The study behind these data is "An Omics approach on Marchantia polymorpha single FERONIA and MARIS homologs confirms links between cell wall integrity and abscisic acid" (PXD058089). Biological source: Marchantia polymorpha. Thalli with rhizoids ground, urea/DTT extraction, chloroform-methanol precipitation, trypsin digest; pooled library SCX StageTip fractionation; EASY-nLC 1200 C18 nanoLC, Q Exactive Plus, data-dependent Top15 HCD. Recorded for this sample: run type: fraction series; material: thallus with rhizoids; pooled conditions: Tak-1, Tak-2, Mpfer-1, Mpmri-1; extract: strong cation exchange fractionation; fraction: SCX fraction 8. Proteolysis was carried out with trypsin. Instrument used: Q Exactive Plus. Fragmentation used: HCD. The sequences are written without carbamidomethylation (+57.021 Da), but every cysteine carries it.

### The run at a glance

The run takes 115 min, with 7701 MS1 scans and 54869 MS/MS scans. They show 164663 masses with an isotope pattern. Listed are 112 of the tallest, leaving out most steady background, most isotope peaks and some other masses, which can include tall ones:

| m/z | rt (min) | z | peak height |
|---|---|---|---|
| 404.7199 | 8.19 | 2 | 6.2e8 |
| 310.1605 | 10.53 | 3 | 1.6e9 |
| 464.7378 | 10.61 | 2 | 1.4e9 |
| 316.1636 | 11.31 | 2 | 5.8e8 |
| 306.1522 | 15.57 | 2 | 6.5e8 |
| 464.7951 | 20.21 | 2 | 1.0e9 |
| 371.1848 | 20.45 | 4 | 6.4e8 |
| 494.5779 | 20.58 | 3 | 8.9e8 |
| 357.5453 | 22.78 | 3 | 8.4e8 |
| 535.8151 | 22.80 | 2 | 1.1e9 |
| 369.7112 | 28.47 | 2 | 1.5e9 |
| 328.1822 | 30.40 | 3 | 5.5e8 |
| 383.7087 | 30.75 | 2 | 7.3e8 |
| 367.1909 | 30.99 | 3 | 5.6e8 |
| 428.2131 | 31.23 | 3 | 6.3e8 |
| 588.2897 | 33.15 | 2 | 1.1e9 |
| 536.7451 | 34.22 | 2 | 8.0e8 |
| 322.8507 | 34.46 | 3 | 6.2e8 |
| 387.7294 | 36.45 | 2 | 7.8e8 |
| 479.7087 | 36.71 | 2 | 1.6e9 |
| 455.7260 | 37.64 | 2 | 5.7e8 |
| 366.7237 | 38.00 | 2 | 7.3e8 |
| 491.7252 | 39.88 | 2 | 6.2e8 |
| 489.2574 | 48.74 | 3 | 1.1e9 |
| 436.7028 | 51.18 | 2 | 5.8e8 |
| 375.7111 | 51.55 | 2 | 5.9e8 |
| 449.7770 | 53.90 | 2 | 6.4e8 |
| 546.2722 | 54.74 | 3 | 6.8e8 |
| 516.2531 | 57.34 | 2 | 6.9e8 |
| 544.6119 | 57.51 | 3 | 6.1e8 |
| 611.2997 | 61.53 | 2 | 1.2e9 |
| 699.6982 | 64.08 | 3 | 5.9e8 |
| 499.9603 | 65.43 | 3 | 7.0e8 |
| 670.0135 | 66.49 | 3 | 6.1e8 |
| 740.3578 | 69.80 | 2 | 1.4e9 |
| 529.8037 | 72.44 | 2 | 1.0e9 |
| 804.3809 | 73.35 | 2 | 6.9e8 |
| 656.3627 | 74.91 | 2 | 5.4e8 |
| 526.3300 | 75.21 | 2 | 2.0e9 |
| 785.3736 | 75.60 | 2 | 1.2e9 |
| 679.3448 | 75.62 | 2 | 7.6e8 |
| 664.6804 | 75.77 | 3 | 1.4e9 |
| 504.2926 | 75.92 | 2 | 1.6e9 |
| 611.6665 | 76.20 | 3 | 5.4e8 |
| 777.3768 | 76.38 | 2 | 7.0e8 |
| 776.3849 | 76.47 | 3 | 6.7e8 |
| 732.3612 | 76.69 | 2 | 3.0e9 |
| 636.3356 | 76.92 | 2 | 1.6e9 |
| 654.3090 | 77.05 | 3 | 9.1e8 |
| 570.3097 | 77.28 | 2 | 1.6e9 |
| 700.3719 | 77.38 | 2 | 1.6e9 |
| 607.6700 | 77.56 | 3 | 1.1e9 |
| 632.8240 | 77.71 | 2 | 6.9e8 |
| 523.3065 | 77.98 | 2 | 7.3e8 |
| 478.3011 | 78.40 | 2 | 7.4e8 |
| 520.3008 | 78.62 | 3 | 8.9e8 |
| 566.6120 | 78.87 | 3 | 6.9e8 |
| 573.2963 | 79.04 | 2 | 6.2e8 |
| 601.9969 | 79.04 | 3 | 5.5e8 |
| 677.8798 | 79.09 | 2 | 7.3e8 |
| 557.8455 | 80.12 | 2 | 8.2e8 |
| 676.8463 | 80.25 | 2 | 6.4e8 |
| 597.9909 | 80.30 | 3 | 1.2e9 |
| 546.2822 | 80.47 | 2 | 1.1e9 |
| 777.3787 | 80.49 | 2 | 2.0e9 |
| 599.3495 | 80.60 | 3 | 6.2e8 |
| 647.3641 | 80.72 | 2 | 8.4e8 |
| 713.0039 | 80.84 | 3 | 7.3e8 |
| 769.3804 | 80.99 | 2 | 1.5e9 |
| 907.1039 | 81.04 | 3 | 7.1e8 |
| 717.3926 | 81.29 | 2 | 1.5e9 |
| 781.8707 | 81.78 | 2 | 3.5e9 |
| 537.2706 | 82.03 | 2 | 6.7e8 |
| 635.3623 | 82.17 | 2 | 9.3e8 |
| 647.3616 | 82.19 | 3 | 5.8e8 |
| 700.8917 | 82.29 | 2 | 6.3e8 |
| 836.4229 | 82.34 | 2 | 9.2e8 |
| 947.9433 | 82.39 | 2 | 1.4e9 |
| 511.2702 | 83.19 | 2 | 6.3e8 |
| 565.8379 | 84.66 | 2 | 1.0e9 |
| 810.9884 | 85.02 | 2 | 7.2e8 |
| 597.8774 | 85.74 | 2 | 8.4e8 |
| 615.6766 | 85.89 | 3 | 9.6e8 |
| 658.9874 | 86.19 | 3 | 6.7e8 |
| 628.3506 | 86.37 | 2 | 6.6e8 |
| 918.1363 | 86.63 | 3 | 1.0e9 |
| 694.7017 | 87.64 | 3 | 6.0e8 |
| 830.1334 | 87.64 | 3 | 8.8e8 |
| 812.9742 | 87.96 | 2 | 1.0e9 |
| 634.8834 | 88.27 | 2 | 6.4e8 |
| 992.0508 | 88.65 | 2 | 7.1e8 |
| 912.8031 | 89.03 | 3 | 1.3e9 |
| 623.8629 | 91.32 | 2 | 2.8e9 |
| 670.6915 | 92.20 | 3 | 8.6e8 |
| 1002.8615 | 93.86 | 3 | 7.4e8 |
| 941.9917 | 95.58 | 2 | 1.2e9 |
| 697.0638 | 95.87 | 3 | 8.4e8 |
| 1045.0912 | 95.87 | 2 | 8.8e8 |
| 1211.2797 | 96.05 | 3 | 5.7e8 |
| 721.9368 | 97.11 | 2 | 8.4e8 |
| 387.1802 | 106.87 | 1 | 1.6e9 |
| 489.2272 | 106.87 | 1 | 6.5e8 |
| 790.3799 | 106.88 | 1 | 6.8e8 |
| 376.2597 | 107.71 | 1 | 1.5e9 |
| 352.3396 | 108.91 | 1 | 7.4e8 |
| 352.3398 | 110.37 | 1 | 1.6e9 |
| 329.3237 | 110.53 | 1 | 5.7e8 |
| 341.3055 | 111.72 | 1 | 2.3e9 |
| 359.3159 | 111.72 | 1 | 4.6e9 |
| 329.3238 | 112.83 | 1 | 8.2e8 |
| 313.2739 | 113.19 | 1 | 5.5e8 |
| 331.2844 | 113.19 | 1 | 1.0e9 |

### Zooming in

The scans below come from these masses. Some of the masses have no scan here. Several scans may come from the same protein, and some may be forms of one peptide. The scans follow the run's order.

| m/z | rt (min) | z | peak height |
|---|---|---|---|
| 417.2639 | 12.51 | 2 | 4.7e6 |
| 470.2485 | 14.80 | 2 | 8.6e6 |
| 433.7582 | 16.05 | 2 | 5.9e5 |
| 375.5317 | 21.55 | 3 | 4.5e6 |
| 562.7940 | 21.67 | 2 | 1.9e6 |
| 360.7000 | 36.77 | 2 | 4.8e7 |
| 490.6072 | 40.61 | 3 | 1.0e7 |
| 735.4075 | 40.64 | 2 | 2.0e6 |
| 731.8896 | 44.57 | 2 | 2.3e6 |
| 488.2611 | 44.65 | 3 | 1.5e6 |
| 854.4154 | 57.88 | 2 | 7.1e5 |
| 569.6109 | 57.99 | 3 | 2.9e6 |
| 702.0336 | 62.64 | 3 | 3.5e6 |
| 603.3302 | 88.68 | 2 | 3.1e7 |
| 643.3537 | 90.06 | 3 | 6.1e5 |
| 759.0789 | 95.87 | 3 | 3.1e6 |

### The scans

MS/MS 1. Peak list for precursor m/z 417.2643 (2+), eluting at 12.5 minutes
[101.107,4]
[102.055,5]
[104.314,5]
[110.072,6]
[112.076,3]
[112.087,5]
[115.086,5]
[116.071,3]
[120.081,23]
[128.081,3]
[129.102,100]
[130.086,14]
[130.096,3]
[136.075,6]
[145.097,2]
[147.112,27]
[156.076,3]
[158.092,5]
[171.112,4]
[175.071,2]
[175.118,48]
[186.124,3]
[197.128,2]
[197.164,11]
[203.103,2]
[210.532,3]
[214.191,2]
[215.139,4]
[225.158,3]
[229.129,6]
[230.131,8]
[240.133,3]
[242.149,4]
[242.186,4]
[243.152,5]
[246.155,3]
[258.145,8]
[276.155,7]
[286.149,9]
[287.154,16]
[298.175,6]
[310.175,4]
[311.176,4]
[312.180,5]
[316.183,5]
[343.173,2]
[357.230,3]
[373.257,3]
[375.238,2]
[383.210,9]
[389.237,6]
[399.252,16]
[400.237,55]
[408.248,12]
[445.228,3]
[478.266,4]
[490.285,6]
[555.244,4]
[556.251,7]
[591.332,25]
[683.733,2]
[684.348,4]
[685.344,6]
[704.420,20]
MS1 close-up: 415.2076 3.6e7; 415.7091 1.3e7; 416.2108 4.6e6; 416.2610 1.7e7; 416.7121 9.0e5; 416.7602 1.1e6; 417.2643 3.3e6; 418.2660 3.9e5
Proposed peptides:
1) KITTLEK via the M+1 peak: 99%
Protein: Uncharacterized protein (AXG93_4242s1160, A0A176VVL7)
Assignments:
ion	m/z
a1	101.107
immonium E	102.055
y1-H2O	129.102
y1-NH3	130.086
y1	147.112
a2	214.191
b2-NH3	225.158
b2	242.186
y2-H2O	258.145
y2	276.155
y3	389.237
precursor-NH3++	408.248
internal-TTLE	445.228
y4	490.285
y5	591.332
y6	704.420

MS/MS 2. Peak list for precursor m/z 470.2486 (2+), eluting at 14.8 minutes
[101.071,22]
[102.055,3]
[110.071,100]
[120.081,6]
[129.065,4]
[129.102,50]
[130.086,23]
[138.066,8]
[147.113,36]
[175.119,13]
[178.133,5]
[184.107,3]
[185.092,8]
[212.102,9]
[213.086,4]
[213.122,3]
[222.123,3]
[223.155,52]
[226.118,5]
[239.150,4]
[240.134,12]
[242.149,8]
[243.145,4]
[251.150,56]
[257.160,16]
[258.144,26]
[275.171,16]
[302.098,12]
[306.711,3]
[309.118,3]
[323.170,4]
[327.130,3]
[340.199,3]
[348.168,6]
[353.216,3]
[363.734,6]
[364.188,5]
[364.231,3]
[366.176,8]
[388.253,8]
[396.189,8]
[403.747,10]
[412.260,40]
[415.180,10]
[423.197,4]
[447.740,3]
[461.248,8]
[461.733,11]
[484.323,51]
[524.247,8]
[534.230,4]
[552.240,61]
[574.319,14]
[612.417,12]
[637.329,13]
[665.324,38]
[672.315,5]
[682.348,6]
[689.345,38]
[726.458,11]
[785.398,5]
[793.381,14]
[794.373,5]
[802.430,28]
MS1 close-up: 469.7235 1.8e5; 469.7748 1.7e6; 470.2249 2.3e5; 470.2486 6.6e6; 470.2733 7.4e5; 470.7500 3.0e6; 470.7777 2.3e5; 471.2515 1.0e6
Proposed peptides:
1) HLDGEIQK: 99%
Protein: Uncharacterized protein (AXG93_4242s1160, A0A176VVL7)
Assignments:
ion	m/z
immonium Q	101.071
immonium E	102.055
immonium H	110.071
y1-H2O	129.102
y1-NH3	130.086
y1	147.113
b4++	212.102
a2	223.155
internal-IQ	242.149
b2	251.150
y2-H2O	257.160
y2-NH3	258.144
y2	275.171
internal-DGE	302.098
b3-H2O	348.168
b3	366.176
y3	388.253
internal-LDGE	415.180
b4	423.197
precursor-NH3++	461.733
a5	524.247
b5-H2O	534.230
b5	552.240
y5	574.319
a6	637.329
b6	665.324
y6-NH3	672.315
y6	689.345
y7-NH3	785.398
b7	793.381
y7	802.430
Apparently also in the isolation window: DPNKPIVR, 2+, precursor 469.77. Ions: y1 175.119, b2 213.086, b3 327.130, y4 484.323, y5 612.417, y6 726.458

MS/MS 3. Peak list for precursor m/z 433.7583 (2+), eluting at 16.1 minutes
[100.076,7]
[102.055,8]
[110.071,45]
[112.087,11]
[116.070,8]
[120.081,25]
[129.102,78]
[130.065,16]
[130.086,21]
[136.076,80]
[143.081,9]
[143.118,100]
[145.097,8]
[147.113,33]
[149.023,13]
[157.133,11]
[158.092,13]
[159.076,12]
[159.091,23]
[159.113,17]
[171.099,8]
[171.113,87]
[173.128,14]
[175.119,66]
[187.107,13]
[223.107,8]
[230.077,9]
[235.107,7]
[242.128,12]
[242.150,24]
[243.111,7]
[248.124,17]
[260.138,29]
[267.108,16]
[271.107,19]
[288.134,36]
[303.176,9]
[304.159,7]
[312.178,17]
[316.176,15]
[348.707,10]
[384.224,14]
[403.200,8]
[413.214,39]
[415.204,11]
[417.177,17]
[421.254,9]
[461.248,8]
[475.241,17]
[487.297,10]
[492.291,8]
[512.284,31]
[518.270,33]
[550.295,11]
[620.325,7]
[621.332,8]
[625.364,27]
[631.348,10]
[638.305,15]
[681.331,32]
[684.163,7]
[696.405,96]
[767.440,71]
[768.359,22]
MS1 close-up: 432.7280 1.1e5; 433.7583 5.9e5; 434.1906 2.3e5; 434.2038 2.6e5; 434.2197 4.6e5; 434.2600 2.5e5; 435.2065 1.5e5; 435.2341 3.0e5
Proposed peptides:
1) VAALVHEK: 99%
Protein: Uncharacterized protein (AXG93_4242s1160, A0A176VVL7)
Assignments:
ion	m/z
immonium E	102.055
immonium H	110.071
y1-H2O	129.102
y1-NH3	130.086
internal-AA	143.081
a2	143.118
y1	147.113
b2	171.113
b3	242.150
internal-HE	267.108
y6++	348.707
y7++	384.224
y3	413.214
internal-ALVH	421.254
y4	512.284
y5	625.364
y6	696.405
y7	767.440
Apparently also in the isolation window: VSYGGTGAR, 2+, precursor 434.22. Ions: y1 175.119, b2 187.107, y3 303.176, y5 461.248, y6 518.270, y7 681.331, y8 768.359

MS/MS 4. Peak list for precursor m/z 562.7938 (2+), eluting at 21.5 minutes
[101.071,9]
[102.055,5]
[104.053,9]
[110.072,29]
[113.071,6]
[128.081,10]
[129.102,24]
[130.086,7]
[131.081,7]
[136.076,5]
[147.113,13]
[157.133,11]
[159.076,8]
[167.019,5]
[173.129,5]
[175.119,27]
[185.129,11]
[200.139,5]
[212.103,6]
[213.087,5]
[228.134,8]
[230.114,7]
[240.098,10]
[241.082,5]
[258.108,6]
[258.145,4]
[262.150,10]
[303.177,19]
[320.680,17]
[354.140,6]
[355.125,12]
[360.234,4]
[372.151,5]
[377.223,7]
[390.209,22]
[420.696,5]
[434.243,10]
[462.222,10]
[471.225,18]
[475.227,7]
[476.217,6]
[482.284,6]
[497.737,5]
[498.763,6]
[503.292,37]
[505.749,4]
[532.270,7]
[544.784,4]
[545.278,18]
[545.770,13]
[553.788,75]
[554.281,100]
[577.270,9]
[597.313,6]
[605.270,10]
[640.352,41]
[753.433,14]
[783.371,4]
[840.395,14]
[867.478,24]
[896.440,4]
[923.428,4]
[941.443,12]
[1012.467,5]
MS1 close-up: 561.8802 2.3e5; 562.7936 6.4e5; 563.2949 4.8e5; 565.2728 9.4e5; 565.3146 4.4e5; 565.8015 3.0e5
Proposed peptides:
1) QENLHLQSR: 99%
Protein: Uncharacterized protein (AXG93_4242s1160, A0A176VVL7)
Assignments:
ion	m/z
a1	101.071
immonium E	102.055
immonium H	110.072
y1	175.119
internal-NL-CO	200.139
internal-NL	228.134
a2	230.114
b2-H2O	240.098
b2-NH3	241.082
b2	258.108
y2	262.150
y5++	320.680
b3-H2O	354.140
b3-NH3	355.125
b3	372.151
y6++	377.223
y3	390.209
y7++	434.243
y8++	498.763
y4	503.292
precursor-H2O++	553.788
precursor-NH3++	554.281
b5-NH3	605.270
y5	640.352
y6	753.433
y7	867.478

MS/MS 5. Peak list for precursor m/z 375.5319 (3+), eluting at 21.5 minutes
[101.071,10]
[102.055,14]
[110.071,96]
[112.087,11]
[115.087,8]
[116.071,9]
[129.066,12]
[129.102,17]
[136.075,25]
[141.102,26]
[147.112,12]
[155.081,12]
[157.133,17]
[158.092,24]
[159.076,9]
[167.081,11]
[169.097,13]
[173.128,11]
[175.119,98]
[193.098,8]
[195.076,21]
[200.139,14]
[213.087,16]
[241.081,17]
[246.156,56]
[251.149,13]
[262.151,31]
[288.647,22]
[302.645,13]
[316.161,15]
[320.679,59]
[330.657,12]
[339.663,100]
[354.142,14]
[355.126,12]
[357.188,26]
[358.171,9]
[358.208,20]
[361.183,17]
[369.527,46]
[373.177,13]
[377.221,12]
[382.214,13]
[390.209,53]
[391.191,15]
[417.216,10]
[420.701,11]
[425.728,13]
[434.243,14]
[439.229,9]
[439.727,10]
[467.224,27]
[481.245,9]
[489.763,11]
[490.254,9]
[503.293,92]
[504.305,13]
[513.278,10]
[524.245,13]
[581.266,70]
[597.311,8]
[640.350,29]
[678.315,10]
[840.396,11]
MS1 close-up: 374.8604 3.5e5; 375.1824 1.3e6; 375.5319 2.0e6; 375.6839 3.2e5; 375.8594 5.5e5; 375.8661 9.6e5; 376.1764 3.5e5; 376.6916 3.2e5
The same neutral mass as scan 4, in a different charge state and at about the same time. Recurring here: scan 4's y1, y2, y3, y4, y5, y5++, y6++ and y7++.
Proposed peptides:
1) QENLHLQSR: 99%
Protein: Uncharacterized protein (AXG93_4242s1160, A0A176VVL7)
Assignments:
ion	m/z
a1	101.071
immonium E	102.055
immonium H	110.071
immonium R-NH3	112.087
y1-NH3	158.092
y1	175.119
b2-NH3	241.081
internal-LH	251.149
y2	262.151
b5-H2O++	302.645
y5++	320.679
b3-H2O	354.142
b3-NH3	355.126
precursor-H2O+++	369.527
y6++	377.221
y3	390.209
y7-NH3++	425.728
y7++	434.243
b4-H2O	467.224
y8-H2O++	489.763
y8-NH3++	490.254
y4	503.293
y5	640.350

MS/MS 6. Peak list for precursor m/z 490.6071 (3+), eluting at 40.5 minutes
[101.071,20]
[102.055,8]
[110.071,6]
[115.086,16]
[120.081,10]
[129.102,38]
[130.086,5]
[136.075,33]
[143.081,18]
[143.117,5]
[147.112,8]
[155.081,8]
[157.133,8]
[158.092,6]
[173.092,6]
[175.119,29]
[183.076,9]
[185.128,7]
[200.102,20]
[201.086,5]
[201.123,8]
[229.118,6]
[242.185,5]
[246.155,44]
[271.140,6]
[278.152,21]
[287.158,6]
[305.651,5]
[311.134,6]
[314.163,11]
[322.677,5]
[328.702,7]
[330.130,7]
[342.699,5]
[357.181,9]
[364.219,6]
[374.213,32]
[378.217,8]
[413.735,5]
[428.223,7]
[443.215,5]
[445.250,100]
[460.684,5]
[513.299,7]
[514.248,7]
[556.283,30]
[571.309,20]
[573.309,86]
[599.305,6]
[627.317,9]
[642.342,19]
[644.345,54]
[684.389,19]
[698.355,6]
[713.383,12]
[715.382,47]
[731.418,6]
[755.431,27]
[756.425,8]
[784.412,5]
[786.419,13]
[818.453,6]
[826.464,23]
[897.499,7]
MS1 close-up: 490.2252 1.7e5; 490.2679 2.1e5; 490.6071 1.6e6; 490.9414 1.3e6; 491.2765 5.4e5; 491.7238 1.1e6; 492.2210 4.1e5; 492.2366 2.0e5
Proposed peptides:
1) IKEAELAAAQAQAR: 95%
Protein: Uncharacterized protein (AXG93_4242s1160, A0A176VVL7)
Assignments:
ion	m/z
immonium Q	101.071
immonium E	102.055
internal-AA-CO	115.086
internal-AA	143.081
internal-LA-CO	157.133
y1-NH3	158.092
internal-EA-CO	173.092
y1	175.119
internal-EA-H2O	183.076
internal-LA	185.128
internal-AQ	200.102
internal-EA	201.086
b2	242.185
y2	246.155
internal-AAQ	271.140
y5++	287.158
y6-NH3++	314.163
y6++	322.677
internal-EAE	330.130
b6++	342.699
y3	374.213
b7++	378.217
b8++	413.735
y4-NH3	428.223
internal-EAEL	443.215
y4	445.250
y5-NH3	556.283
b5	571.309
y5	573.309
y6-NH3	627.317
y6	644.345
b6	684.389
y7-NH3	698.355
y7	715.382
b7	755.431
y8	786.419
b8	826.464
b9	897.499

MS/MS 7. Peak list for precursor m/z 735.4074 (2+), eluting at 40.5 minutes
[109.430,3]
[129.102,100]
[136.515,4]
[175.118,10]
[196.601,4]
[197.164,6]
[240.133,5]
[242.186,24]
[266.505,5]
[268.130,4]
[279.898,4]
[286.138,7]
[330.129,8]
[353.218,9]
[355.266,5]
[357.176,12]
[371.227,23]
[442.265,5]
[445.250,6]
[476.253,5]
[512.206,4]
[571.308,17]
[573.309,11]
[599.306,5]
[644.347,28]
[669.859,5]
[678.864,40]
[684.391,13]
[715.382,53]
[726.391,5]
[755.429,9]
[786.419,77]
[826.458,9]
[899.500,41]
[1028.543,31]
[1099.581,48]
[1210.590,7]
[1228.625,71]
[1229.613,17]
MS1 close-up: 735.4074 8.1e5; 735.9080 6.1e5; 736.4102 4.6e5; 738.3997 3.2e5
The same neutral mass as scan 6, at another charge and at about the same time. Recurring here: scan 6's b7, b8, y1, y4, y5, y6, y7 and y8.
Proposed peptides:
1) IKEAELAAAQAQAR: 99%
Protein: Uncharacterized protein (AXG93_4242s1160, A0A176VVL7)
Assignments:
ion	m/z
y1	175.118
b2	242.186
internal-EAE	330.129
b3-H2O	353.218
b3	371.227
b4	442.265
y4	445.250
b5	571.308
y5	573.309
y6	644.347
y13-H2O++	669.859
y13++	678.864
b6	684.391
y7	715.382
b7	755.429
y8	786.419
b8	826.458
y9	899.500
y10	1028.543
y11	1099.581
y12	1228.625

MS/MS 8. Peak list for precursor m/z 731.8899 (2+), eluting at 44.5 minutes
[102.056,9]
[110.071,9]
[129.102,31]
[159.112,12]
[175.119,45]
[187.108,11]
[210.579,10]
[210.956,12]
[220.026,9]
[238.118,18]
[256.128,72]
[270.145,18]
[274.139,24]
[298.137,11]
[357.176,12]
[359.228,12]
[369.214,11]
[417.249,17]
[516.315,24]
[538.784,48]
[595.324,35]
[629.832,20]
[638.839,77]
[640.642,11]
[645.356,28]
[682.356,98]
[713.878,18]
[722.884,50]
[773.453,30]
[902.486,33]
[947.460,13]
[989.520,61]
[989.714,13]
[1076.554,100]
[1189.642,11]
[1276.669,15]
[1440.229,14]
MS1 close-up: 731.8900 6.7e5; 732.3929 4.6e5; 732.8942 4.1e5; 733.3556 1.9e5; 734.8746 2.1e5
Proposed peptides:
1) VSSLSSEKEVLER: 99%
Protein: Uncharacterized protein (AXG93_4242s1160, A0A176VVL7)
Assignments:
ion	m/z
immonium E	102.056
a2	159.112
y1	175.119
b2	187.108
b3-H2O	256.128
b3	274.139
b4-H2O	369.214
y3	417.249
y4	516.315
y9++	538.784
y10++	595.324
y11-H2O++	629.832
y11++	638.839
y5	645.356
y12++	682.356
precursor-H2O++	722.884
y6	773.453
y7	902.486
b9	947.460
y8	989.520
y9	1076.554
y10	1189.642
y11	1276.669

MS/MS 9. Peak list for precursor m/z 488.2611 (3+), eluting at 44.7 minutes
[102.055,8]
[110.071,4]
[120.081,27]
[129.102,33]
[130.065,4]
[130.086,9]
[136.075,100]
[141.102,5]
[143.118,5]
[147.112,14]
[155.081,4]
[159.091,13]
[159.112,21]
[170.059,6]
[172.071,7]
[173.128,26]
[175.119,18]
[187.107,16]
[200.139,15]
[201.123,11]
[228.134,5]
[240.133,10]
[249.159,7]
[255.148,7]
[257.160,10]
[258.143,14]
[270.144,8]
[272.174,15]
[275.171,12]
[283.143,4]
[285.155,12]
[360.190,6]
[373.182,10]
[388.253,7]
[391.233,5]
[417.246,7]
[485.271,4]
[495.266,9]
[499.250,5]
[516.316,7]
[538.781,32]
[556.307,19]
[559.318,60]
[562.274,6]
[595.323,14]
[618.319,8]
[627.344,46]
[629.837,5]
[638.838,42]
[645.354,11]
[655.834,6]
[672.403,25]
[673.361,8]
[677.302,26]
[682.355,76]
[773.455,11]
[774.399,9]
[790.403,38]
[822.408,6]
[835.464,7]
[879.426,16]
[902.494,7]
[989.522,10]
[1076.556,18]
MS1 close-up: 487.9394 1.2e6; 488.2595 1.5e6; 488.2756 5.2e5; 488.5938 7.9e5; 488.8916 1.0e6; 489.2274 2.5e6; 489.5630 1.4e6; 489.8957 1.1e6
The same neutral mass as scan 8, at another charge and at about the same time. Shared peaks include scan 8's y6, y7, y8, y9, y9++, y10++, y11++ and y12++.
Proposed peptides:
1) VSSLSSEKEVLER: 99%
Protein: Uncharacterized protein (AXG93_4242s1160, A0A176VVL7)
Assignments:
ion	m/z
immonium E	102.055
a2	159.112
y1	175.119
b2	187.107
y3	417.246
y8++	495.266
y4	516.316
y9++	538.781
y10++	595.323
y5-H2O	627.344
y11-H2O++	629.837
y11++	638.838
y5	645.354
y12++	682.355
y6	773.455
y7	902.494
y8	989.522
y9	1076.556

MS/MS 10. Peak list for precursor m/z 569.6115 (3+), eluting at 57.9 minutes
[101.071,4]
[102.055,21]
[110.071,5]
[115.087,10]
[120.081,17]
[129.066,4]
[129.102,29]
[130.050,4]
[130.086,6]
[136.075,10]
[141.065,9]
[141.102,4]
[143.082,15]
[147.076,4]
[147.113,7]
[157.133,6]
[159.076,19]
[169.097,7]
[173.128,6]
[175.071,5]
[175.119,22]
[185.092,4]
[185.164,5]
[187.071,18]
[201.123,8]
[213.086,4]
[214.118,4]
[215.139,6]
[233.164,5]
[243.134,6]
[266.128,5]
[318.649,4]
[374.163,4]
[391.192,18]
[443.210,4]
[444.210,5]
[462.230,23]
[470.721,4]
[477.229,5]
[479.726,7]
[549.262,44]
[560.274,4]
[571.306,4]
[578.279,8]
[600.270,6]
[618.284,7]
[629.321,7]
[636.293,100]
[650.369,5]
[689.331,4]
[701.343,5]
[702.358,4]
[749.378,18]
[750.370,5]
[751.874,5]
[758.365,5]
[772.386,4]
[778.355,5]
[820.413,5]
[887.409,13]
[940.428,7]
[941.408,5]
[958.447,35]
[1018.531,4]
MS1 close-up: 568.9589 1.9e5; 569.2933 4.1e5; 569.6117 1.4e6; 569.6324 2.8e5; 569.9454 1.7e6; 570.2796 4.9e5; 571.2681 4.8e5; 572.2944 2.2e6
Proposed peptides:
1) GENSKLEEALSSASER: 99%
Protein: Uncharacterized protein (AXG93_4242s1160, A0A176VVL7)
Assignments:
ion	m/z
immonium E	102.055
internal-SS-CO	147.076
a2	159.076
internal-LS-CO	173.128
internal-SS	175.071
y1	175.119
b2	187.071
internal-LS	201.123
internal-LE-CO	215.139
internal-LE	243.134
y5-H2O++	266.128
y6++	318.649
y3-NH3	374.163
y3	391.192
internal-LEEA	443.210
b8++	444.210
y4	462.230
b9-H2O++	470.721
b9++	479.726
y5	549.262
y6-H2O	618.284
b6	629.321
y6	636.293
y7	749.378
y14-H2O++	751.874
b7	758.365
y8	820.413
b8	887.409
b9-H2O	940.428
b9	958.447

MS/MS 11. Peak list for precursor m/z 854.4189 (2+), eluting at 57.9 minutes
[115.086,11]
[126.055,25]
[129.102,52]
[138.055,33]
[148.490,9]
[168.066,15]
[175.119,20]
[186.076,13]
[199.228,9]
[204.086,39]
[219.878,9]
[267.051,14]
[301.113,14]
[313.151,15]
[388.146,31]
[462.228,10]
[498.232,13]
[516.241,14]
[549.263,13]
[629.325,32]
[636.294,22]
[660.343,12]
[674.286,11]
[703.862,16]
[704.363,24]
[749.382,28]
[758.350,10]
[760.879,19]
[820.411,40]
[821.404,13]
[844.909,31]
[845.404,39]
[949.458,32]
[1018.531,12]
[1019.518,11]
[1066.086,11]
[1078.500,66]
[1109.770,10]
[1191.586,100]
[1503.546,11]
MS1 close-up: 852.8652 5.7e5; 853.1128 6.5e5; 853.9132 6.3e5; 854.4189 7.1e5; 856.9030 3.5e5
Proposed peptides:
1) GENSKLEEALSSASER via the M+1 peak: 99%
Protein: Uncharacterized protein (AXG93_4242s1160, A0A176VVL7)
Assignments:
ion	m/z
y1	175.119
b3	301.113
b4	388.146
y4	462.228
b5-H2O	498.232
b5	516.241
y5	549.263
b6	629.325
y6	636.294
y12++	660.343
y13++	703.862
y13++ iso1	704.363
y7	749.382
b15-NH3++	758.350
y14++	760.879
y8	820.411
precursor-H2O++	844.909
precursor-NH3++	845.404
y9	949.458
y10	1078.500
y11	1191.586

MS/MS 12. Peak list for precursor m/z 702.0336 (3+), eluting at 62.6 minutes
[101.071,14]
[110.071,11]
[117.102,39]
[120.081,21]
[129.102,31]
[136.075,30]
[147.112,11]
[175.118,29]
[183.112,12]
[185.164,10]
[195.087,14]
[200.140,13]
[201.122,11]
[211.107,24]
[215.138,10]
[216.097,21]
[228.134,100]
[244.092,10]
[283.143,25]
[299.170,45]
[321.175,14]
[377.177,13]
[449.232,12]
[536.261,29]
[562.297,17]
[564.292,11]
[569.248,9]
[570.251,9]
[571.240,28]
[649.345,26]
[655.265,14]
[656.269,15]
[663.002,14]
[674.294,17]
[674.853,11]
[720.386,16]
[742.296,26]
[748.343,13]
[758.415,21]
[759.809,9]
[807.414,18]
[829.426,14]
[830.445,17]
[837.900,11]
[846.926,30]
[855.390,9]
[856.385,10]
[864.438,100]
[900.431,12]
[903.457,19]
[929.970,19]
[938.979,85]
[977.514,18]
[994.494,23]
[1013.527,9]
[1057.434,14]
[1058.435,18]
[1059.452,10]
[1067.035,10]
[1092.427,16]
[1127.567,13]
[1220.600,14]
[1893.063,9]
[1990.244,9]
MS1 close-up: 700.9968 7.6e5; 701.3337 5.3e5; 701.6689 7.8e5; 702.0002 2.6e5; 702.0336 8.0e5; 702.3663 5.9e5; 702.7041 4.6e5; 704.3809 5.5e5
Proposed peptides:
1) VQALTNEKNEIGSALSQSSK: 99%
Protein: Uncharacterized protein (AXG93_4242s1160, A0A176VVL7)
Assignments:
ion	m/z
immonium Q	101.071
y1-H2O	129.102
y1	147.112
internal-LS-H2O	183.112
a2	200.140
internal-LS	201.122
b2-NH3	211.107
internal-LT	215.138
internal-TN	216.097
b2	228.134
internal-NE	244.092
b3	299.170
y3	321.175
y4	449.232
y5	536.261
b10++	564.292
y6	649.345
y13++	674.853
y7	720.386
y8	807.414
y16-H2O++	837.900
y16++	846.926
y9	864.438
y17++	903.457
y18-H2O++	929.970
y18++	938.979
y10	977.514
y19-NH3++	994.494
b10	1127.567
y12	1220.600
Apparently also in the isolation window: YRIEPVASQSDLSYDSDR, 3+, precursor 701.00. Ions: y1 175.118, y3 377.177, b4 562.297, y5 655.265, y6 742.296, b6 758.415, y9 1057.434

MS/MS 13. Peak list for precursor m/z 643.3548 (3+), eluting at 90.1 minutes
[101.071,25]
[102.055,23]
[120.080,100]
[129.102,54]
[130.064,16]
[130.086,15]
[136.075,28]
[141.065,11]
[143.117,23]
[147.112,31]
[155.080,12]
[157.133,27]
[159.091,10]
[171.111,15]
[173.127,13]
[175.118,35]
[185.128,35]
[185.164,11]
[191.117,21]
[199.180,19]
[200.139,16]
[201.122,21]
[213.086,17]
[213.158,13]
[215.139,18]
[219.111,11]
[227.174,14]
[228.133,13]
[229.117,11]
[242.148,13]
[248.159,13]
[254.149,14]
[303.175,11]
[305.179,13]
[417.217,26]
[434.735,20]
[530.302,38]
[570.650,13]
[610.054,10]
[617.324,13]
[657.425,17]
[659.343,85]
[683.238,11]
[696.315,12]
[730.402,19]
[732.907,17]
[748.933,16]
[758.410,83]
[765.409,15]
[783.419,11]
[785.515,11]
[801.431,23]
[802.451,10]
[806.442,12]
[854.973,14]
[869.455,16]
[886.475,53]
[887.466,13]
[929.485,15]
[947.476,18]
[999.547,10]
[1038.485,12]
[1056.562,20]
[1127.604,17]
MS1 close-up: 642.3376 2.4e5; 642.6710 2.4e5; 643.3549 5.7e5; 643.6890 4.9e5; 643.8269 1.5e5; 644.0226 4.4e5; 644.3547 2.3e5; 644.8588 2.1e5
Proposed peptides:
1) LASLESTVAGLQVELNGAR: 99%
Protein: Uncharacterized protein (AXG93_4242s1160, A0A176VVL7)
Assignments:
ion	m/z
immonium Q	101.071
immonium E	102.055
a2	157.133
y1	175.118
b2	185.128
internal-VAG	228.133
internal-AGL	242.148
b3-H2O	254.149
y3	303.175
y4	417.217
y8-H2O++	434.735
y5	530.302
y6	659.343
y7	758.410
b8-H2O	783.419
b8	801.431
y8-NH3	869.455
y8	886.475
b10	929.485
y9	999.547
y10	1056.562
y11	1127.604

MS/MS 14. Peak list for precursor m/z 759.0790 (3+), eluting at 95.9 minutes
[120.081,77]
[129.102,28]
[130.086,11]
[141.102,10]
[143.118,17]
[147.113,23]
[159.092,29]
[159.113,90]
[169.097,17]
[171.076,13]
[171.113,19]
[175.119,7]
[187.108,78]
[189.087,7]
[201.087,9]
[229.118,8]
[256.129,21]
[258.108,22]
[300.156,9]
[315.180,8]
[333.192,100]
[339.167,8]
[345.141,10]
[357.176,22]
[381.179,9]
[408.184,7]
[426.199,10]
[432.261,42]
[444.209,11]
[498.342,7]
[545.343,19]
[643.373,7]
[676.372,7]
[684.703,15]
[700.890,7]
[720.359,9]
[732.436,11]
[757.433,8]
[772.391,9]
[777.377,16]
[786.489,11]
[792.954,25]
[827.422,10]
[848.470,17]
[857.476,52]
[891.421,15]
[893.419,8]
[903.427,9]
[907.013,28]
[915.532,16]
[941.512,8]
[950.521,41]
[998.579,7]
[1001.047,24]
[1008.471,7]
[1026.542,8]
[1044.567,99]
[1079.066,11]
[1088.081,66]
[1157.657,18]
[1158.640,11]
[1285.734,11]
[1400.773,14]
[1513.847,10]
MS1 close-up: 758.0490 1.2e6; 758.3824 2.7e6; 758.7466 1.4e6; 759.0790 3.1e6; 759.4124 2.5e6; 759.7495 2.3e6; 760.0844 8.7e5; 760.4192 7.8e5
Proposed peptides:
1) VSSTSVEALDKLEEQLLVWK via the M+1 peak: 99%
Protein: Uncharacterized protein (AXG93_4242s1160, A0A176VVL7)
Assignments:
ion	m/z
y1-H2O	129.102
y1-NH3	130.086
y1	147.113
immonium W	159.092
a2	159.113
b2-H2O	169.097
internal-ST-H2O	171.076
b2	187.108
internal-ST	189.087
internal-EA	201.087
internal-VE	229.118
b3-H2O	256.129
internal-EQ	258.108
internal-VEA	300.156
y2-H2O	315.180
y2	333.192
b4-H2O	357.176
y3	432.261
b5-H2O	444.209
y4	545.343
y10++	643.373
y11++	700.890
y12++	757.433
y6	786.489
y13++	792.954
y14-H2O++	848.470
y14++	857.476
y15++	907.013
y7	915.532
y16-H2O++	941.512
y16++	950.521
y17++	1001.047
y8	1044.567
y19-H2O++	1079.066
y19++	1088.081
y9	1157.657
y10	1285.734
y11	1400.773
y12	1513.847

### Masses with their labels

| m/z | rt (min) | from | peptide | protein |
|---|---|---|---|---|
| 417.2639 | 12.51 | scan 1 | KITTLEK via the M+1 peak | Uncharacterized protein (A0A176VVL7) |
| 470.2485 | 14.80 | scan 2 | HLDGEIQK | Uncharacterized protein (A0A176VVL7) |
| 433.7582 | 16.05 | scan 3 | VAALVHEK | Uncharacterized protein (A0A176VVL7) |
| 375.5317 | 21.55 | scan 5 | QENLHLQSR | Uncharacterized protein (A0A176VVL7) |
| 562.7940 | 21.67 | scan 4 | QENLHLQSR | Uncharacterized protein (A0A176VVL7) |
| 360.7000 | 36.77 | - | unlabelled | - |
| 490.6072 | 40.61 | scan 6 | IKEAELAAAQAQAR | Uncharacterized protein (A0A176VVL7) |
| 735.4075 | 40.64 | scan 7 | IKEAELAAAQAQAR | Uncharacterized protein (A0A176VVL7) |
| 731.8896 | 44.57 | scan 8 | VSSLSSEKEVLER | Uncharacterized protein (A0A176VVL7) |
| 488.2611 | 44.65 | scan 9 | VSSLSSEKEVLER | Uncharacterized protein (A0A176VVL7) |
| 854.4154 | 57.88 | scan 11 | GENSKLEEALSSASER via the M+1 peak | Uncharacterized protein (A0A176VVL7) |
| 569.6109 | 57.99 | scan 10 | GENSKLEEALSSASER | Uncharacterized protein (A0A176VVL7) |
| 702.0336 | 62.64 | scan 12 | VQALTNEKNEIGSALSQSSK | Uncharacterized protein (A0A176VVL7) |
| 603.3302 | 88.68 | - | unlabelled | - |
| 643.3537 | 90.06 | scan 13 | LASLESTVAGLQVELNGAR | Uncharacterized protein (A0A176VVL7) |
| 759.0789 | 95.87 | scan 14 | VSSTSVEALDKLEEQLLVWK via the M+1 peak | Uncharacterized protein (A0A176VVL7) |

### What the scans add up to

- Scans 1, 2, 3, 4, 5, 6, 7, 8, 9, 10, 11, 12, 13 and 14: 10 peptides of Uncharacterized protein (AXG93_4242s1160, A0A176VVL7). These scans cover residues 498-517, 554-561, 708-720, 736-749, 766-773, 781-787, 843-851, 983-998, 1034-1052 and 1142-1161 of its 1234 residues.